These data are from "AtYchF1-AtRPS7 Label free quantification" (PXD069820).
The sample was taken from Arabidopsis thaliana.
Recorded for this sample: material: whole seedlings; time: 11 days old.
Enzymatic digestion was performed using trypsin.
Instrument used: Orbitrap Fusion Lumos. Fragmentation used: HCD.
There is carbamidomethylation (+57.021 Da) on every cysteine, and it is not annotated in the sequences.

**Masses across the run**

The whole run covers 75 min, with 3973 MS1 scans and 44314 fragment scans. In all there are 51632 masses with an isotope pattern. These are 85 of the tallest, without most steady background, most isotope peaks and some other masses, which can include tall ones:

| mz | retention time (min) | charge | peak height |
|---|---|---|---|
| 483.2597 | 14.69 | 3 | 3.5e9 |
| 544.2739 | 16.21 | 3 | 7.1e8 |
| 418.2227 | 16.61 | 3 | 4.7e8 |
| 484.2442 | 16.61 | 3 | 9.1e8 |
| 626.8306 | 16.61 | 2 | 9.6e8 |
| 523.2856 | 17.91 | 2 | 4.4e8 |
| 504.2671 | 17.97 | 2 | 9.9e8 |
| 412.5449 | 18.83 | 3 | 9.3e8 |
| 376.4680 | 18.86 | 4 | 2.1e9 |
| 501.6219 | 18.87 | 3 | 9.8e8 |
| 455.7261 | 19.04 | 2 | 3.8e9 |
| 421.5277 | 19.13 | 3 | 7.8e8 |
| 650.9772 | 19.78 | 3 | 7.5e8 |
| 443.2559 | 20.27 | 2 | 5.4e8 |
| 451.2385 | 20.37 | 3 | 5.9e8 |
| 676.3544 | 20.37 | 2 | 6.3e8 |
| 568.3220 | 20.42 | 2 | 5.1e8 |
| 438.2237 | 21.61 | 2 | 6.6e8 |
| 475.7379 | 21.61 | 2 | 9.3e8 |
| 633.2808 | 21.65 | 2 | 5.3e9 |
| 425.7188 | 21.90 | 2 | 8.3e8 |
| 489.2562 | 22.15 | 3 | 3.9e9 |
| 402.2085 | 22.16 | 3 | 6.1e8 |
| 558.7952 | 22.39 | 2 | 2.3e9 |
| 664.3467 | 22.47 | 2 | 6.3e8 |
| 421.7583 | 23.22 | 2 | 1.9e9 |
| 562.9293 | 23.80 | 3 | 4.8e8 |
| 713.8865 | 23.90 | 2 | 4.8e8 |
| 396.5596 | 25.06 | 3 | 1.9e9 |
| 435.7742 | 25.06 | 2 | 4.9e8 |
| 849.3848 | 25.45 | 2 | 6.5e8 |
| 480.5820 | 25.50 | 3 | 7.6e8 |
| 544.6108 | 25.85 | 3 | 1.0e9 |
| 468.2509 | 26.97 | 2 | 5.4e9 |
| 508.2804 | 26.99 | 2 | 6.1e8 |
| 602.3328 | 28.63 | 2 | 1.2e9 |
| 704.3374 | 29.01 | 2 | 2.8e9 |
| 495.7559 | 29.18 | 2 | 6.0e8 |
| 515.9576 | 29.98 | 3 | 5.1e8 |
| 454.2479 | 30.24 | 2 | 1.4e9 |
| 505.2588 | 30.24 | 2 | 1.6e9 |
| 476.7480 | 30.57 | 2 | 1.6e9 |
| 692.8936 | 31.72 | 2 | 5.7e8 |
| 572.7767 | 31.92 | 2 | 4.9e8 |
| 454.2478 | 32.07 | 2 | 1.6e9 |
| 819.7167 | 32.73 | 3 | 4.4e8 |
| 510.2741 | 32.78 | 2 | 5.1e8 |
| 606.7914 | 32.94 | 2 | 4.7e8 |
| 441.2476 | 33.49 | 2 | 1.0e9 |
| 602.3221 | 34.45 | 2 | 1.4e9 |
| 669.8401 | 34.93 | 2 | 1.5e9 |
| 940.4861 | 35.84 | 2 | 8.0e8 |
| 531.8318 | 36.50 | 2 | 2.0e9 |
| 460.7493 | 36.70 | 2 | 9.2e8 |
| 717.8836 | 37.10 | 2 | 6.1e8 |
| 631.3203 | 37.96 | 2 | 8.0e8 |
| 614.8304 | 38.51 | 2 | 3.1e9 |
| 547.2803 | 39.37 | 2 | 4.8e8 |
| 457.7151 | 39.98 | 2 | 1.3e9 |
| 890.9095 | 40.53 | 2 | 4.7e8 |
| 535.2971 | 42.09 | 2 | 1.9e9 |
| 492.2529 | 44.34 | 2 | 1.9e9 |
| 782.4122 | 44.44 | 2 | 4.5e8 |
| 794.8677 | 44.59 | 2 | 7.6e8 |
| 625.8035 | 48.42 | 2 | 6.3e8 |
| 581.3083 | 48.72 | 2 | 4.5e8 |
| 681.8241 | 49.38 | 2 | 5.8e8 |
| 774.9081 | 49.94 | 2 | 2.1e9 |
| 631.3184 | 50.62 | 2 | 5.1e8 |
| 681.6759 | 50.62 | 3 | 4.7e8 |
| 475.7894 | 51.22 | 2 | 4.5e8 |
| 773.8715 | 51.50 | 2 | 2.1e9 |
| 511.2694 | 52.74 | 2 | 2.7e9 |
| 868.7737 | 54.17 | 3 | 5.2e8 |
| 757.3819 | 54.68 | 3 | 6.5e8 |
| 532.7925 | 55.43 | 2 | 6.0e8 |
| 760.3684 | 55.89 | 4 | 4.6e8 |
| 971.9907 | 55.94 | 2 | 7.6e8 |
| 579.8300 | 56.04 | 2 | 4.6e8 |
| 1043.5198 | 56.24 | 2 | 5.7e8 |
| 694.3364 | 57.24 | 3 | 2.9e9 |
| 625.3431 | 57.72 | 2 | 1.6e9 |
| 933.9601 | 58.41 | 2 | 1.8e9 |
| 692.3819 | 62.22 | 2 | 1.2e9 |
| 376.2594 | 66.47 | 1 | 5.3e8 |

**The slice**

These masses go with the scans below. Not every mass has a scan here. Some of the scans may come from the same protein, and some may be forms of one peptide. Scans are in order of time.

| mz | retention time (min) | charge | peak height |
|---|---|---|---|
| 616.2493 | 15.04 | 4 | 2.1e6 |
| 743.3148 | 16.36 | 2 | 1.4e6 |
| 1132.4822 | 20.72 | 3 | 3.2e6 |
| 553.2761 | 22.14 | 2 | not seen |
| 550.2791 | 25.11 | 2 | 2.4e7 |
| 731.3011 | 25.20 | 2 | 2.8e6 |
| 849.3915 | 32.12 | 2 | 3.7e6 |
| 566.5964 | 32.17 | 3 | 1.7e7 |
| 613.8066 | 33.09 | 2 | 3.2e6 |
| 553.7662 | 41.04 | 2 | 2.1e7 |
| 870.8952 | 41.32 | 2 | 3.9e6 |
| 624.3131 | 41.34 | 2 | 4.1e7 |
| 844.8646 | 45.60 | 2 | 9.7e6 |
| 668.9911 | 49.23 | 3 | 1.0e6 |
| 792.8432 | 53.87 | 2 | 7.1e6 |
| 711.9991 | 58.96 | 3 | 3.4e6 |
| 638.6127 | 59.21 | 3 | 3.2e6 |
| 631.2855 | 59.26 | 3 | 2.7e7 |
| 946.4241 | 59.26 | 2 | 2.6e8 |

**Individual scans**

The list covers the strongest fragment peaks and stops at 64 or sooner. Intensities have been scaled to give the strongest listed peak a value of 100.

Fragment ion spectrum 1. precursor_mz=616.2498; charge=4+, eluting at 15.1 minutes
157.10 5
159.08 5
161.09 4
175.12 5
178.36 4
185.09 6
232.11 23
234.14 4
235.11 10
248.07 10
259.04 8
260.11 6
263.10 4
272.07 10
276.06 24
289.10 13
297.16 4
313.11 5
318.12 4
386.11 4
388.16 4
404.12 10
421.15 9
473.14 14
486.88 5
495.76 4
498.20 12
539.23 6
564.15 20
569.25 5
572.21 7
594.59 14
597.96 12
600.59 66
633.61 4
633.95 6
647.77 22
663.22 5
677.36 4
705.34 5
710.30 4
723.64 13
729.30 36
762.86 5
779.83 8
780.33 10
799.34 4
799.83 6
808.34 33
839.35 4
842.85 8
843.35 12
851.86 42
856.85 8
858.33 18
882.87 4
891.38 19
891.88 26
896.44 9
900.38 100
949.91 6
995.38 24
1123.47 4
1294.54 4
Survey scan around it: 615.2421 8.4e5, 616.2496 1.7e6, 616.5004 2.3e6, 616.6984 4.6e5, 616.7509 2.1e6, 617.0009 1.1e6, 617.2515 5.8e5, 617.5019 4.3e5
Interpreted peaks:
157.10  int PS-CO
159.08  int GT
175.12  y1
185.09  int PS
232.11  int CV-CO
248.07  a2
260.11  int CV
276.06  b2
289.10  int CQ
386.11  b3-H2O
388.16  int QCV
404.12  b3
421.15  y6-NH3²⁺
498.20  y7²⁺
539.23  y13³⁺
564.15  b4
569.25  y4
600.59  y15³⁺
633.61  y16³⁺
633.95  y16³⁺+i
647.77  y10²⁺
663.22  b5
729.30  y11²⁺
779.83  y12²⁺
780.33  y12²⁺+i
799.34  y13-H2O²⁺
799.83  y13-NH3²⁺
808.34  y13²⁺
842.85  y14-H2O²⁺
843.35  y14-NH3²⁺
851.86  y14²⁺
858.33  y6
891.38  y15-H2O²⁺
891.88  y15-NH3²⁺
900.38  y15²⁺
949.91  y16²⁺
995.38  y7
1123.47  y8
1294.54  y10
Interpretation: DCQCVPSGTYGNKHECACYR
Chance of being right: 99%

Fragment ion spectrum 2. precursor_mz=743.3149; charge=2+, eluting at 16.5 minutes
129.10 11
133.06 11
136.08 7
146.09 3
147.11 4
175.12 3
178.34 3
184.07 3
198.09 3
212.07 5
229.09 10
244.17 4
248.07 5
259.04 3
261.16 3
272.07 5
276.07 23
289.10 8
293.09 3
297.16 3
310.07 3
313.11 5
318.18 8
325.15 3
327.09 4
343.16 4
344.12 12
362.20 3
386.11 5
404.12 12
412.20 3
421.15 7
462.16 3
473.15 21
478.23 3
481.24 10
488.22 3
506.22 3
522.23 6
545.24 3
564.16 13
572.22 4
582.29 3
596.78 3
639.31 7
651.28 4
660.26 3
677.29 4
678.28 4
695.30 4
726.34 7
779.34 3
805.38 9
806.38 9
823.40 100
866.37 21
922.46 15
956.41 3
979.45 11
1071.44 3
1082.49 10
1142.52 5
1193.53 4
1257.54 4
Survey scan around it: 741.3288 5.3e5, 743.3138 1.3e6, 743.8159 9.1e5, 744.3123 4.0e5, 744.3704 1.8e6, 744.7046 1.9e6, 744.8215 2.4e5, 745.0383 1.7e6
Against scan 1, this peptide measures about 976.35 Da lighter. Shared peaks include that scan's b2, b3 and b4. Shifted by that mass, divided by the ion's charge: that scan's y8 to 147.11 (y1 here), y10 to 318.18 (y3 here), y15²⁺ to 412.20 (y8²⁺ here).
Interpreted peaks:
129.10  y1-H2O
136.08  imm Y
147.11  y1
248.07  a2
261.16  y2
276.07  b2
289.10  int CQ
318.18  y3
343.16  int PSGT
386.11  b3-H2O
404.12  b3
412.20  y8²⁺
481.24  y4
506.22  int PSGTY
564.16  b4
582.29  y5
596.78  y11-H2O²⁺
639.31  y6
726.34  y7
805.38  y8-H2O
806.38  y8-NH3
823.40  y8
922.46  y9
1082.49  y10
1193.53  y11-NH3
Interpretation: DCQCVPSGTYGNK
Chance of being right: 90%

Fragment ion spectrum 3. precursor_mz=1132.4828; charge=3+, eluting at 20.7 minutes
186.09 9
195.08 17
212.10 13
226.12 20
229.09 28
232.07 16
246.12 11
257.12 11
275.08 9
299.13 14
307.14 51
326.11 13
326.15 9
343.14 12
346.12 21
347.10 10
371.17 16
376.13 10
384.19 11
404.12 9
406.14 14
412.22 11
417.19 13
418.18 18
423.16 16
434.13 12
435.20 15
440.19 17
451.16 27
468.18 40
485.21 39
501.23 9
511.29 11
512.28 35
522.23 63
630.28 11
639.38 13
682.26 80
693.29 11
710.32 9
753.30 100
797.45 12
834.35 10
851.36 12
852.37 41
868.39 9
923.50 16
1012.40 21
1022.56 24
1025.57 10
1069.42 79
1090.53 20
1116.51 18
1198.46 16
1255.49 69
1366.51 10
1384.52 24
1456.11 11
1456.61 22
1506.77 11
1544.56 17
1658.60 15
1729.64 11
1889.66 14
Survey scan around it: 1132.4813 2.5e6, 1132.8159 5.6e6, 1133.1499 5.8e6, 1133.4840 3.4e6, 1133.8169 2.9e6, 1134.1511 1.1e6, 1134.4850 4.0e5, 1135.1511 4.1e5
Interpreted peaks:
186.09  int AN
212.10  int NP
226.12  int PQ
229.09  int NN
232.07  int CA
257.12  b3
275.08  int NC
299.13  int PNS
307.14  y2
326.15  int NNP
343.14  int NNN
346.12  int CAN
347.10  int CEG
371.17  b4
376.13  int CSQ
384.19  int PQGT
404.12  int NCE
412.22  int PNSL
417.19  y3-H2O
418.18  y3-NH3
435.20  y3
440.19  int NNNP
468.18  b5-NH3
485.21  b5
511.29  int PNSLV
512.28  int PQGTK
522.23  y4
682.26  y5
693.29  b7-NH3
710.32  b7
753.30  y6
834.35  y7-H2O
851.36  b9-NH3
852.37  y7
868.39  b9
1012.40  y8
1069.42  y9
1198.46  y10
1255.49  y11
1366.51  y12-H2O
1384.52  y12
1456.11  y26²⁺
1456.61  y26²⁺+i
1506.77  b15
1544.56  y13
1658.60  y14
1729.64  y15
1889.66  y16
Interpretation: AANNNPQGTKPNSLVCANCEGEGCVACSQCK
Chance of being right: 99%

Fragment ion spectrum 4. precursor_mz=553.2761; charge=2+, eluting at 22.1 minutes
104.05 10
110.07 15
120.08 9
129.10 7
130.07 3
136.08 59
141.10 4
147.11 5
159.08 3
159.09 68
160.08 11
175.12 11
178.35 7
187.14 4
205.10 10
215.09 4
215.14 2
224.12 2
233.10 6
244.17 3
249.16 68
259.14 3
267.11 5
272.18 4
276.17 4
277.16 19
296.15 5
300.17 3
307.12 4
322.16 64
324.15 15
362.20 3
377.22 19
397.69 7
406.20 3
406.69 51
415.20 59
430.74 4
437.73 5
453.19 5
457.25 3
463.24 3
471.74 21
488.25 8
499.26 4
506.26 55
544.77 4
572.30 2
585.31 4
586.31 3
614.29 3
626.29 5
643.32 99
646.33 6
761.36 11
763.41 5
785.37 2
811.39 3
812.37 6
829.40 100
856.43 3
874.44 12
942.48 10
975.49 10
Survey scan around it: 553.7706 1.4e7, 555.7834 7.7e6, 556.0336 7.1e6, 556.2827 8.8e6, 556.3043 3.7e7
Interpreted peaks:
110.07  imm H
136.08  imm Y
159.09  imm W
175.12  y1
249.16  a2
259.14  b2-H2O
267.11  int HE
272.18  int LW-CO
276.17  y2
277.16  b2
296.15  int WH-CO
300.17  int LW
322.16  y5²⁺
324.15  int WH
377.22  y3
406.20  y6-H2O²⁺
406.69  b6-H2O²⁺
415.20  y6²⁺
453.19  int WHE
463.24  b3
471.74  y7²⁺
488.25  y4-H2O
506.26  y4
544.77  p-NH3²⁺
626.29  y5-NH3
643.32  y5
811.39  y6-H2O
812.37  b6-H2O
829.40  y6
942.48  y7
Interpretation: YLWHETTR
Chance of being right: 99%

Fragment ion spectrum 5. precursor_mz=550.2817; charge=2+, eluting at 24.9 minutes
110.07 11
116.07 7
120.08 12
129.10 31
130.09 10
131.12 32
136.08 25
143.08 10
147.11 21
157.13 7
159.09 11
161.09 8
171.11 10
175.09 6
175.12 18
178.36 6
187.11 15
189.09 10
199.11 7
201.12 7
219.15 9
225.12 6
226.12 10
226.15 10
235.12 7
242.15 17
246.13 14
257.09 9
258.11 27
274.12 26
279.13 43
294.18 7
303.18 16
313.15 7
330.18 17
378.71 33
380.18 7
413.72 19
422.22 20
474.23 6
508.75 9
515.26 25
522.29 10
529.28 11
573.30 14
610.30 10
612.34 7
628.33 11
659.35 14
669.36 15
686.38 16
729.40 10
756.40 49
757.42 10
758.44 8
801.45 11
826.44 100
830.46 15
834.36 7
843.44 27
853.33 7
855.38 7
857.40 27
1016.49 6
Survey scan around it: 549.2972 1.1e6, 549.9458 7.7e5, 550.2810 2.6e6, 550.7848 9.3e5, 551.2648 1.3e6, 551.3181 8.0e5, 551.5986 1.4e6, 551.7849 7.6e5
Interpreted peaks:
175.12  y1
246.13  a2
274.12  b2
303.18  y3
413.72  y8²⁺
515.26  y5
729.40  y7
826.44  y8
Interpretation: LCPTLPDGAR
Chance of being right: 90%

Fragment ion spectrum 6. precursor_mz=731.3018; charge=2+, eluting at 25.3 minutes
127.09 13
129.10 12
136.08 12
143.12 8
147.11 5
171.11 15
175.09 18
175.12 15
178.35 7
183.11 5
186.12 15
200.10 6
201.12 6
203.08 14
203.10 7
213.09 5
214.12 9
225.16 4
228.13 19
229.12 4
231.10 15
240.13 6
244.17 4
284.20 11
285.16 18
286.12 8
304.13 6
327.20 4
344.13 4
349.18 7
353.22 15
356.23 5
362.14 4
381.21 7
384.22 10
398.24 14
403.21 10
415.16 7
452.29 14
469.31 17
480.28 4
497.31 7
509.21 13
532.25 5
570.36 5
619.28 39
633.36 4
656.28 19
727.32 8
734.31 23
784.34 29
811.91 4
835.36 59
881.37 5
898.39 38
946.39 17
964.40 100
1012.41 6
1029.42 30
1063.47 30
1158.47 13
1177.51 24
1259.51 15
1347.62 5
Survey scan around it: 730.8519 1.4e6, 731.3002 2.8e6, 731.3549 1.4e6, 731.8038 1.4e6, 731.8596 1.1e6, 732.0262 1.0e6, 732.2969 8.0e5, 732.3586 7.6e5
Interpreted peaks:
175.09  a2
175.12  y1
203.08  b2
286.12  b3-H2O
304.13  b3
344.13  int MTE-H2O
349.18  y3
362.14  int MTE
415.16  b4-H2O
509.21  y4
656.28  y5
727.32  y6
784.34  y7
898.39  y8
1012.41  y9-NH3
1029.42  y9
1158.47  y10
1259.51  y11
Interpretation: AMTEMNGAFCSSR
Chance of being right: 99%
Likely interfering peptide: LGLNVETDSENNR (2+), giving b2 171.11, b3 284.20, b4 398.24, y3 403.21, b5 497.31, y4 532.25, y5 619.28, y6 734.31, y7 835.36, y8 964.40, y9 1063.47, y10 1177.51, y12 1347.62

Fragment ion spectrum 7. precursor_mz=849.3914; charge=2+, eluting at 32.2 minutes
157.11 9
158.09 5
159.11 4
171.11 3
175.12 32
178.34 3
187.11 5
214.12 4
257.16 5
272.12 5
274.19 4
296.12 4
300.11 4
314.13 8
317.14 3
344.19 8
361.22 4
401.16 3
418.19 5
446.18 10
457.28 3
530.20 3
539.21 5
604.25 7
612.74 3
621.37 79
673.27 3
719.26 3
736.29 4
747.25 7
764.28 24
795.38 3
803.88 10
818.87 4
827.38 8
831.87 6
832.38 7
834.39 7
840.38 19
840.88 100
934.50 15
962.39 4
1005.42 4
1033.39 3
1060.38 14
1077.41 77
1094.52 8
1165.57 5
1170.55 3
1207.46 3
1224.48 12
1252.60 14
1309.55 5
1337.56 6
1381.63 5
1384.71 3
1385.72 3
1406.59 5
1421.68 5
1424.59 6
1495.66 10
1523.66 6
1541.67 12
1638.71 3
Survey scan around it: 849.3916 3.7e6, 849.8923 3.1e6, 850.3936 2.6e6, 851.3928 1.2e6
Interpreted peaks:
157.11  y1-H2O
158.09  y1-NH3
159.11  int SV-CO
175.12  y1
187.11  int SV
257.16  y2-NH3
274.19  y2
296.12  int PTD-H2O
300.11  b2-NH3
314.13  int PTD
317.14  b2
344.19  y3-NH3
361.22  y3
418.19  a3
446.18  b3
457.28  y4-NH3
530.20  b9-H2O²⁺
539.21  b9²⁺
604.25  b5
612.74  b10²⁺
621.37  y5
736.29  a6
747.25  b6-NH3
764.28  b6
840.38  p-H2O²⁺
840.88  p-NH3²⁺
934.50  y8
962.39  b8
1060.38  b9-NH3
1077.41  b9
1094.52  y9
1165.57  y10
1207.46  b10-NH3
1224.48  b10
1252.60  y11
1337.56  b11
1381.63  y12
1406.59  b12-H2O
1424.59  b12
1495.66  a13
1523.66  b13
1541.67  y13
Interpretation: RCESACPTDFLSVR
Chance of being right: 99%

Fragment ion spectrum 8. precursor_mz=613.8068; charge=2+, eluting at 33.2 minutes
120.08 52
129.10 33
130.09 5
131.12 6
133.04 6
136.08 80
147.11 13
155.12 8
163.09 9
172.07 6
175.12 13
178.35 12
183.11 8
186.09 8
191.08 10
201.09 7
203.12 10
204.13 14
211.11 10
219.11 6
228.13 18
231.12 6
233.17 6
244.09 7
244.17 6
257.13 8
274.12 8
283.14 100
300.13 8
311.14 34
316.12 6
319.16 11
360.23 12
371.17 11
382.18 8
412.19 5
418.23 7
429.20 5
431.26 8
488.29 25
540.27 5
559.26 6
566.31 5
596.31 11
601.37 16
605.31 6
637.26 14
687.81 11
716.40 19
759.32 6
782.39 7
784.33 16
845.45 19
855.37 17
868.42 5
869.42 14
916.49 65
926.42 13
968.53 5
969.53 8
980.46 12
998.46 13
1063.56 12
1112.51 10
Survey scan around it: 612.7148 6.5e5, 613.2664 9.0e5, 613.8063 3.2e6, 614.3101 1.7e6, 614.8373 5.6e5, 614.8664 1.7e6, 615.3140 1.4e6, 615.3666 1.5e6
Interpreted peaks:
120.08  imm F
129.10  y1-H2O
130.09  y1-NH3
136.08  imm Y
147.11  y1
186.09  int GAG
201.09  int AE
204.13  y2
219.11  int FA
228.13  int AGV
283.14  a2
311.14  b2
316.12  int AED
360.23  y4
382.18  b3
429.20  int AEDI
431.26  y5
488.29  y6
601.37  y7
716.40  y8
845.45  y9
916.49  y10
1063.56  y11
Interpretation: YFAEDIGAGVGK
Chance of being right: 99%

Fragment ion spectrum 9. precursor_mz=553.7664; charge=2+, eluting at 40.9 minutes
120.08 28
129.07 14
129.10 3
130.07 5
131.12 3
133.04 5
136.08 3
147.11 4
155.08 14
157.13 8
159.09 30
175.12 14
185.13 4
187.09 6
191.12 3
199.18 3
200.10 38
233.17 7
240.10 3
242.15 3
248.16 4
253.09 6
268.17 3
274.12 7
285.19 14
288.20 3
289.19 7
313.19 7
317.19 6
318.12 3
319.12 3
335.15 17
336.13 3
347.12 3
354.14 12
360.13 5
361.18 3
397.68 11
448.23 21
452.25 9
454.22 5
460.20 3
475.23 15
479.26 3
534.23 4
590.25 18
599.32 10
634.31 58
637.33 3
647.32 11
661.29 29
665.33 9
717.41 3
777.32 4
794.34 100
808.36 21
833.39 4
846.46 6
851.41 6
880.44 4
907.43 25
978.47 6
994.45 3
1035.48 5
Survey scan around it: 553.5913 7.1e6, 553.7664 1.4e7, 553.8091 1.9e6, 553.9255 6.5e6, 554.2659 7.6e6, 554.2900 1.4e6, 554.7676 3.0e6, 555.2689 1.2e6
Interpreted peaks:
129.07  b2
133.04  imm C(cam)
157.13  int AL-CO
159.09  imm W
175.12  y1
185.13  int AL
200.10  b3
242.15  int GAL
274.12  int LC
285.19  a4
313.19  b4
318.12  y2-NH3
319.12  int CW-CO
335.15  y2
347.12  int CW
397.68  y5²⁺
448.23  y3
454.22  y6²⁺
460.20  int LCW
634.31  y4
777.32  y5-NH3
794.34  y5
907.43  y6
978.47  y7
1035.48  y8
Interpretation: AGALCWLCR
Chance of being right: 99%
Likely interfering peptide: DHTPTLWFADNGER (3+), giving b2 253.09, b3 354.14, y3 361.18, y4 475.23, y5 590.25, y6 661.29, b6 665.33, y7 808.36, b7 851.41

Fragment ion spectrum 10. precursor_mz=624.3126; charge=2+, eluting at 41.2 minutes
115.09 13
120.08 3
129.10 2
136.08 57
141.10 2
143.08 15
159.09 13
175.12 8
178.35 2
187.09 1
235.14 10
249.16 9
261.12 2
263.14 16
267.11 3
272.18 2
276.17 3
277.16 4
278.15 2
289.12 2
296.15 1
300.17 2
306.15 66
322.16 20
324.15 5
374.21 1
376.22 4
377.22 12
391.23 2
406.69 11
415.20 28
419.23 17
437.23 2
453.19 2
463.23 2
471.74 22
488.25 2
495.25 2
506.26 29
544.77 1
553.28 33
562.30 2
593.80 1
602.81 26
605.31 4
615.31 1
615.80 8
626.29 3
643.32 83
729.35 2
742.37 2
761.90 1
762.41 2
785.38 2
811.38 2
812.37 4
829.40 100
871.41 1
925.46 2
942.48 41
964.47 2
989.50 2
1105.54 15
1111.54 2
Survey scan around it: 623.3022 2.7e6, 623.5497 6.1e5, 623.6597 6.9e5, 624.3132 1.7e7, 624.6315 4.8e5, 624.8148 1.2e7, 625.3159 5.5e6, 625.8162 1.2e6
Compared with scan 4, this peptide measures about 142.07 Da heavier. The peaks in common include scan 4's y3, y4, y5, y5²⁺, y6, y6²⁺, y7 and y7²⁺. Moved by the same mass: that scan's b2 to 419.23 (b3 here), b3 to 605.31 (b4 here).
Interpreted peaks:
115.09  a1
136.08  imm Y
143.08  b1
159.09  imm W
175.12  y1
249.16  int YL-CO
267.11  int HE
272.18  int LW-CO
276.17  y2
277.16  int YL
278.15  a2
296.15  int WH-CO
300.17  int LW
306.15  b2
322.16  y5²⁺
324.15  int WH
377.22  y3
391.23  a3
406.69  y6-NH3²⁺
415.20  y6²⁺
419.23  b3
437.23  int LWH
453.19  int WHE
463.23  y7-NH3²⁺
471.74  y7²⁺
488.25  y4-H2O
506.26  y4
553.28  y8²⁺
605.31  b4
615.31  p-H2O²⁺
615.80  p-NH3²⁺
626.29  y5-NH3
643.32  y5
742.37  b5
811.38  y6-H2O
812.37  y6-NH3
829.40  y6
871.41  b6
925.46  y7-NH3
942.48  y7
1105.54  y8
Interpretation: [Carbamyl]-VYLWHETTR
Chance of being right: 85%
Could also be: another sequence or form (prob. 15%)

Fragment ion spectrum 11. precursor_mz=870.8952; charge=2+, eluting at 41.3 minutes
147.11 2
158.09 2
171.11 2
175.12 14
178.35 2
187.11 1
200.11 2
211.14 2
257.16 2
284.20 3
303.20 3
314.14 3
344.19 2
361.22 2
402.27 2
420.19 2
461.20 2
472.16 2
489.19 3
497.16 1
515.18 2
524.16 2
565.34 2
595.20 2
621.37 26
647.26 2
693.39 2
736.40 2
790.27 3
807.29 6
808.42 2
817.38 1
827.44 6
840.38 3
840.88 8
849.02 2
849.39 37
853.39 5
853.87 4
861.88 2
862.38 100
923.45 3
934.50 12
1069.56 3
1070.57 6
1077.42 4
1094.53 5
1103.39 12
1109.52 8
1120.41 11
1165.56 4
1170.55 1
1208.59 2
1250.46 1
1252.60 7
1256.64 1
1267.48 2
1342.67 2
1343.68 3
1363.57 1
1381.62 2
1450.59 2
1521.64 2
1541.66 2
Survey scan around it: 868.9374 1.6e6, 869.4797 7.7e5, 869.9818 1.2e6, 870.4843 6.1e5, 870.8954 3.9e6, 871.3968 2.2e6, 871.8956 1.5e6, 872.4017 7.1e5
Relative to scan 7, this peptide measures about 43.01 Da heavier. Shared peaks include scan 7's y1, y3, y5, y8, y9, y10, y11 and y13. Moved by the same mass: that scan's b3 to 489.19, b5 to 647.26, b6 to 807.29, b9 to 1120.41, b10 to 1267.48.
Interpreted peaks:
158.09  y1-NH3
175.12  y1
187.11  int SV
200.11  b1
257.16  y2-NH3
314.14  int PTD
344.19  y3-NH3
361.22  y3
472.16  b3-NH3
489.19  b3
621.37  y5
647.26  b5
736.40  y6
790.27  b6-NH3
807.29  b6
861.88  p-H2O²⁺
862.38  p-NH3²⁺
934.50  y8
1094.53  y9
1103.39  b9-NH3
1120.41  b9
1165.56  y10
1250.46  b10-NH3
1252.60  y11
1267.48  b10
1450.59  b12-NH3
1541.66  y13
Interpretation: [Carbamyl]-RCESACPTDFLSVR
Chance of being right: 90%

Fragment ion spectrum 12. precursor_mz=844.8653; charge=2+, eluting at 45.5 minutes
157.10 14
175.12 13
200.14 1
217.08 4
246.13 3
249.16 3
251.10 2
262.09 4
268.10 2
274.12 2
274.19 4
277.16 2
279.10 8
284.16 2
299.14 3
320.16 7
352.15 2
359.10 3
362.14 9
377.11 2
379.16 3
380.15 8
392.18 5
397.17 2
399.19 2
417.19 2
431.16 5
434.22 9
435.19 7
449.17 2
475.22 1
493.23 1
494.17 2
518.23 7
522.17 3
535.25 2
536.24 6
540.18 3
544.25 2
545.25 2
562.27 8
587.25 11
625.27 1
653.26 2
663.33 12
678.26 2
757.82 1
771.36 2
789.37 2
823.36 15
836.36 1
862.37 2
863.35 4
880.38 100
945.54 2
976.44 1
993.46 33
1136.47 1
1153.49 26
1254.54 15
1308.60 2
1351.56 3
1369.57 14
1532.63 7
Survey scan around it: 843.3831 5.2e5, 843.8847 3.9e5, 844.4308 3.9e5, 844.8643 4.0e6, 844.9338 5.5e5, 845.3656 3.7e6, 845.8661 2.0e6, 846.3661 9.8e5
Interpreted peaks:
157.10  b1
175.12  y1
217.08  int DT
246.13  int CI-CO
251.10  int YD-CO
262.09  int TC
274.12  int CI
274.19  y2
279.10  int YD
320.16  b2
359.10  int DTC-H2O
362.14  int YDT-H2O
377.11  int DTC
380.15  int YDT
417.19  y3-NH3
434.22  y3
435.19  b3
518.23  b4-H2O
536.24  b4
540.18  int YDTC
545.25  y4-NH3
562.27  y4
663.33  y5
678.26  b5-H2O
757.82  y12-H2O²⁺
823.36  y6
862.37  y7-H2O
863.35  y7-NH3
880.38  y7
976.44  y8-NH3
993.46  y8
1136.47  y9-NH3
1153.49  y9
1254.54  y10
1351.56  y11-H2O
1369.57  y11
1532.63  y12
Interpretation: [Carbamyl]-IYDTCIGCTQCVR
Chance of being right: 85%
Could also be: another sequence or form (prob. 15%)

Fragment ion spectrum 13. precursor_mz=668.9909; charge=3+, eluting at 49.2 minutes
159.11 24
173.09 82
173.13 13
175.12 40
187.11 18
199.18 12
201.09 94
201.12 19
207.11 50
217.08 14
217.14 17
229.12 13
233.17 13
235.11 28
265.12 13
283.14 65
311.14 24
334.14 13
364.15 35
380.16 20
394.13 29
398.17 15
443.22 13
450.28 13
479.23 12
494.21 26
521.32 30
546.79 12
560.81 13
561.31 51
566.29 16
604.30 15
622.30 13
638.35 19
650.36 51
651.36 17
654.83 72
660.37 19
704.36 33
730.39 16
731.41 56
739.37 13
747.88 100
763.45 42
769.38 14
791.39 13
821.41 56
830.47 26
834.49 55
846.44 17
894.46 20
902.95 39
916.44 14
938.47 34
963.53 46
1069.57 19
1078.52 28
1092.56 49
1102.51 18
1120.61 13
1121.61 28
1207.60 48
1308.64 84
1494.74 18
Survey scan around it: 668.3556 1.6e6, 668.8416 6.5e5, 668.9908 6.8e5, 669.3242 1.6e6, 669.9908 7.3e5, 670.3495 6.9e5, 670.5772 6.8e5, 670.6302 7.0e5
Interpreted peaks:
159.11  int SV-CO
173.09  a2
173.13  int VT-CO
175.12  y1
187.11  int SV
201.09  b2
201.12  int VT
207.11  int FS-CO
217.08  int TD
235.11  int FS
283.14  int YF-CO
311.14  int YF
364.15  b3
380.16  int YFS-H2O
398.17  int YFS
450.28  y3
521.32  y4
546.79  y9²⁺
604.30  y10²⁺
650.36  y5
654.83  y11²⁺
704.36  y12²⁺
747.88  y13²⁺
763.45  y6
821.41  y14²⁺
834.49  y7
902.95  y15²⁺
963.53  y8
1207.60  y10
1308.64  y11
1494.74  y13
Interpretation: AEYFSVTDEEALEAFKR
Chance of being right: 99%

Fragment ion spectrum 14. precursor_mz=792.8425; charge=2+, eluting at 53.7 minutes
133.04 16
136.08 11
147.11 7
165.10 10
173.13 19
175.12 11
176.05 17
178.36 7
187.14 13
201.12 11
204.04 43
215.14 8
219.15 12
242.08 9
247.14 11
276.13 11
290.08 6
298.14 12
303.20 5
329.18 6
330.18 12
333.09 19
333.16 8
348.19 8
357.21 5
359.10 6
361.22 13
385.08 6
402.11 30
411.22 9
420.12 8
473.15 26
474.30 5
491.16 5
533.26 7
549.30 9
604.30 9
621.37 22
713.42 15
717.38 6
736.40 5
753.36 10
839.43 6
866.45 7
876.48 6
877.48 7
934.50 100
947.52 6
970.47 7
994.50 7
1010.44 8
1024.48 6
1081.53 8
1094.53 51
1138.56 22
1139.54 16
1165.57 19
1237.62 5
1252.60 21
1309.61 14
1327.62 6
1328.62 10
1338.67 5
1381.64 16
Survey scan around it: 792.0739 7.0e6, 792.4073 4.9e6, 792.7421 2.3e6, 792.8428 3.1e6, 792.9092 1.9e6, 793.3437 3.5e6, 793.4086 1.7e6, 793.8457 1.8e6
Relative to scan 11, the neutral mass is about 156.11 Da lighter. The peaks in common include that scan's y1, y3, y5, y6, y8, y9, y10 and y11. Moved by the same mass: scan 11's b3 to 333.09 (b2 here), b5 to 491.16 (b4 here).
Interpreted peaks:
133.04  imm C(cam)
173.13  int LS-CO
175.12  y1
176.05  a1
201.12  int LS
204.04  b1
330.18  int FLS-H2O
333.09  b2
348.19  int FLS
361.22  y3
402.11  b3-H2O
420.12  b3
473.15  b4-H2O
474.30  y4
491.16  b4
621.37  y5
736.40  y6
934.50  y8
1094.53  y9
1165.57  y10
1252.60  y11
1381.64  y12
Interpretation: [Carbamyl]-CESACPTDFLSVR
Chance of being right: 90%

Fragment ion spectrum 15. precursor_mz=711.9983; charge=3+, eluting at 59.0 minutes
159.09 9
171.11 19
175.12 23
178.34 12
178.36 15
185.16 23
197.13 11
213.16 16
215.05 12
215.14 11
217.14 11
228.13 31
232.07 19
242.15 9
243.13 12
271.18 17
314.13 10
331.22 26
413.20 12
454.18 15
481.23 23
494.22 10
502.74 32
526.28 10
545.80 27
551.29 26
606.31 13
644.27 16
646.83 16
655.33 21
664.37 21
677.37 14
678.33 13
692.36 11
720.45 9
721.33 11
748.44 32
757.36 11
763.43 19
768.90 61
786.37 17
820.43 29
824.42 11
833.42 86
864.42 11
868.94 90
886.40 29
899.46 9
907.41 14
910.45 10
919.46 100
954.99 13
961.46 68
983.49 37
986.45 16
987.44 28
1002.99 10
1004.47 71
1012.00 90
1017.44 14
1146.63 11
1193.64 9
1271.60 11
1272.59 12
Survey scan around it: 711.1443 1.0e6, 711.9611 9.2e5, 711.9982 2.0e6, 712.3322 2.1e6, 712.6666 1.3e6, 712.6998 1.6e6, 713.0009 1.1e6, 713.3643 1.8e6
Interpreted peaks:
159.09  imm W
232.07  b2
494.22  y8-NH3²⁺
502.74  y8²⁺
606.31  y5
644.27  b6
721.33  y6
757.36  b7
886.40  b8
907.41  y7
986.45  y8-H2O
987.44  y8-NH3
1004.47  y8
1017.44  b9
Interpretation: ACPTDVLEMIPWDGCK[Carbamyl]AK
Chance of being right: 65%
Could also be: ACPTDVLEMIPWDGCKAK[Carbamyl] (prob. 25%)
These differ only in where the modification sits.

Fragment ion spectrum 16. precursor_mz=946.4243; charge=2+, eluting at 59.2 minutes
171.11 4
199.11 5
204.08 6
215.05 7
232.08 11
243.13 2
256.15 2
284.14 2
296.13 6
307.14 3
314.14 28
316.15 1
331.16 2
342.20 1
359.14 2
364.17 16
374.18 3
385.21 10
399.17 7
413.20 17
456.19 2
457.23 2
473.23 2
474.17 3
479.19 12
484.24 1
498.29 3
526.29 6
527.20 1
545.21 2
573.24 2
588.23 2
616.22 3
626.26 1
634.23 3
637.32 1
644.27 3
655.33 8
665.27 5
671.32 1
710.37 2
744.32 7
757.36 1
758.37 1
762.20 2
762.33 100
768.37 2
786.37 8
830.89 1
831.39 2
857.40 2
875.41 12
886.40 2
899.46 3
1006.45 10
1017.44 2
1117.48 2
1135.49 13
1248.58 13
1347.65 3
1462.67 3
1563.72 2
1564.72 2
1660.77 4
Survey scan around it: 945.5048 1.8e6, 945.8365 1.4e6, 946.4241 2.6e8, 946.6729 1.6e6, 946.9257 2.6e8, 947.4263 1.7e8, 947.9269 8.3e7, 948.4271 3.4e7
Interpreted peaks:
171.11  int PT-CO
199.11  int PT
204.08  a2
232.08  b2
243.13  int LE
256.15  int PW-CO
284.14  int PW
296.13  int PTD-H2O
307.14  y2
314.14  int PTD
316.15  int TDV
342.20  int VLE
359.14  int CPT
364.17  y3
374.18  int LEM
399.17  int PWD
413.20  int PTDV
456.19  int PWDG
457.23  int DVLE
474.17  int CPTD
479.19  y4
526.29  int PTDVL
527.20  b5-H2O
616.22  int PWDGC
626.26  b6-H2O
644.27  b6
655.33  int PTDVLE
665.27  y5
744.32  y6-H2O
757.36  b7
762.33  y6
830.89  y14²⁺
831.39  y14²⁺+i
857.40  y7-H2O
875.41  y7
886.40  b8
1006.45  y8
1017.44  b9
1117.48  y9-H2O
1135.49  y9
1248.58  y10
1347.65  y11
1462.67  y12
1563.72  y13
1564.72  y13+i
1660.77  y14
Interpretation: ACPTDVLEMIPWDGCK
Chance of being right: 99%

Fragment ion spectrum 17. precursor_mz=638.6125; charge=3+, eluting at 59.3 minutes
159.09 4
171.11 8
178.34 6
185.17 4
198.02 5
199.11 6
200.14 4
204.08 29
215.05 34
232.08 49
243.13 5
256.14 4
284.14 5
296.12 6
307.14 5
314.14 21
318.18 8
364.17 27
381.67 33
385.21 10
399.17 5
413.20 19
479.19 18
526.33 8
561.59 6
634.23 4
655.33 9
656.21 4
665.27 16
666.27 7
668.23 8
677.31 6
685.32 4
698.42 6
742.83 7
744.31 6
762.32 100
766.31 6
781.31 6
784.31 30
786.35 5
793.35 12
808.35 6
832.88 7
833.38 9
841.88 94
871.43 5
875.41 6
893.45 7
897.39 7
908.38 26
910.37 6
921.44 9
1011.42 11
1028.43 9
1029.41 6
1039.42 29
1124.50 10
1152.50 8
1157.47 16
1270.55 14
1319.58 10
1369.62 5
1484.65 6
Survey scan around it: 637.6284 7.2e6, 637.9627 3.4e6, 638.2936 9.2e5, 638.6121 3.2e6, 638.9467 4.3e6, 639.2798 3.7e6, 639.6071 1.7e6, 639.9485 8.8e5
Relative to scan 16, this peptide measures about 21.98 Da heavier. Shared peaks include scan 16's b2, y2, y3, y4, y5, y6 and y7. Moved by the same mass: scan 16's b8 to 908.38, b9 to 1039.42, y9 to 1157.47, y10 to 1270.55, y11 to 1369.62.
Interpreted peaks:
159.09  imm W
171.11  int PT-CO
199.11  int PT
204.08  a2
232.08  b2
256.14  int PW-CO
284.14  int PW
296.12  int PTD-H2O
307.14  y2
314.14  int PTD
364.17  y3
381.67  y6²⁺
399.17  int PWD
413.20  int PTDV
479.19  y4
561.59  y14³⁺
665.27  y5
677.31  int PTDVLE[Cation:Na]
685.32  y11²⁺
742.83  y12²⁺
744.31  y6-H2O
762.32  y6
793.35  y13²⁺
832.88  y14-H2O²⁺
833.38  y14-H2O²⁺+i
841.88  y14²⁺
875.41  y7
908.38  b8
1011.42  a9
1039.42  b9
1124.50  a10
1152.50  b10
1157.47  y9
1270.55  y10
1369.62  y11
1484.65  y12
Interpretation: ACPTDVLEMIPWDGCK plus a sodium ion in place of a proton (+21.982 Da), site not determined
Chance of being right: 90%

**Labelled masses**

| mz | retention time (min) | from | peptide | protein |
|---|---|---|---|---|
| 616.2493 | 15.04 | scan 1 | DCQCVPSGTYGNKHECACYR | GASA7 |
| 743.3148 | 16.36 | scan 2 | DCQCVPSGTYGNK | GASA7 |
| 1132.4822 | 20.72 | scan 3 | AANNNPQGTKPNSLVCANCEGEGCVACSQCK | BSD2 |
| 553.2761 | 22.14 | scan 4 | YLWHETTR | psaC |
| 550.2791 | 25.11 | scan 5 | LCPTLPDGAR | TSB2 |
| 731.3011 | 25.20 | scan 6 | AMTEMNGAFCSSR | RBP47A |
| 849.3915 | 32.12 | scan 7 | RCESACPTDFLSVR | psaC |
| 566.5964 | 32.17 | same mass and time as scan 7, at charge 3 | RCESACPTDFLSVR | psaC |
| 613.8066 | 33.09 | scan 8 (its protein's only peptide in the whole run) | YFAEDIGAGVGK | COQ9 (rests on one peptide) |
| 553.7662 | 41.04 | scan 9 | AGALCWLCR | BSD2 |
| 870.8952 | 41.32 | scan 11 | [Carbamyl]-RCESACPTDFLSVR | psaC |
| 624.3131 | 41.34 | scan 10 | [Carbamyl]-VYLWHETTR | psaC |
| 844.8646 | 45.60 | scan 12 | [Carbamyl]-IYDTCIGCTQCVR | psaC |
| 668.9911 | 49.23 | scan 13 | AEYFSVTDEEALEAFKR | TSB2 |
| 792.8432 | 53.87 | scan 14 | [Carbamyl]-CESACPTDFLSVR | psaC |
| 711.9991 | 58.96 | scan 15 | ACPTDVLEMIPWDGCK[Carbamyl]AK (site uncertain) | psaC |
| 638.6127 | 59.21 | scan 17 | ACPTDVLEMIPWDGCK, carrying a sodium ion in place of a proton (+21.982 Da) at an undetermined site | psaC |
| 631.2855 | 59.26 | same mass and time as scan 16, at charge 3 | ACPTDVLEMIPWDGCK | psaC |
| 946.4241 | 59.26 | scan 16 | ACPTDVLEMIPWDGCK | psaC |

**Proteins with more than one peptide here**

- Scans 1 and 2: 2 peptides of Gibberellin-regulated protein 7 (GASA7, O82328). These scans cover residues 77-96 of its 108 residues.
- Scans 3 and 9: 2 peptides of Protein BUNDLE SHEATH DEFECTIVE 2, chloroplastic (BSD2, Q9SN73). These scans cover residues 57-87 and 103-111 of its 136 residues.
- Scans 4, 7, 10, 11, 12, 14, 15, 16 and 17: 7 peptides of Photosystem I iron-sulfur center (psaC, P62090). These scans cover residues 7-37 and 53-75 of its 81 residues.
- Scans 5 and 13: 2 peptides of Tryptophan synthase beta chain 2, chloroplastic (TSB2, P25269). These scans cover residues 405-421 and 444-453 of its 475 residues.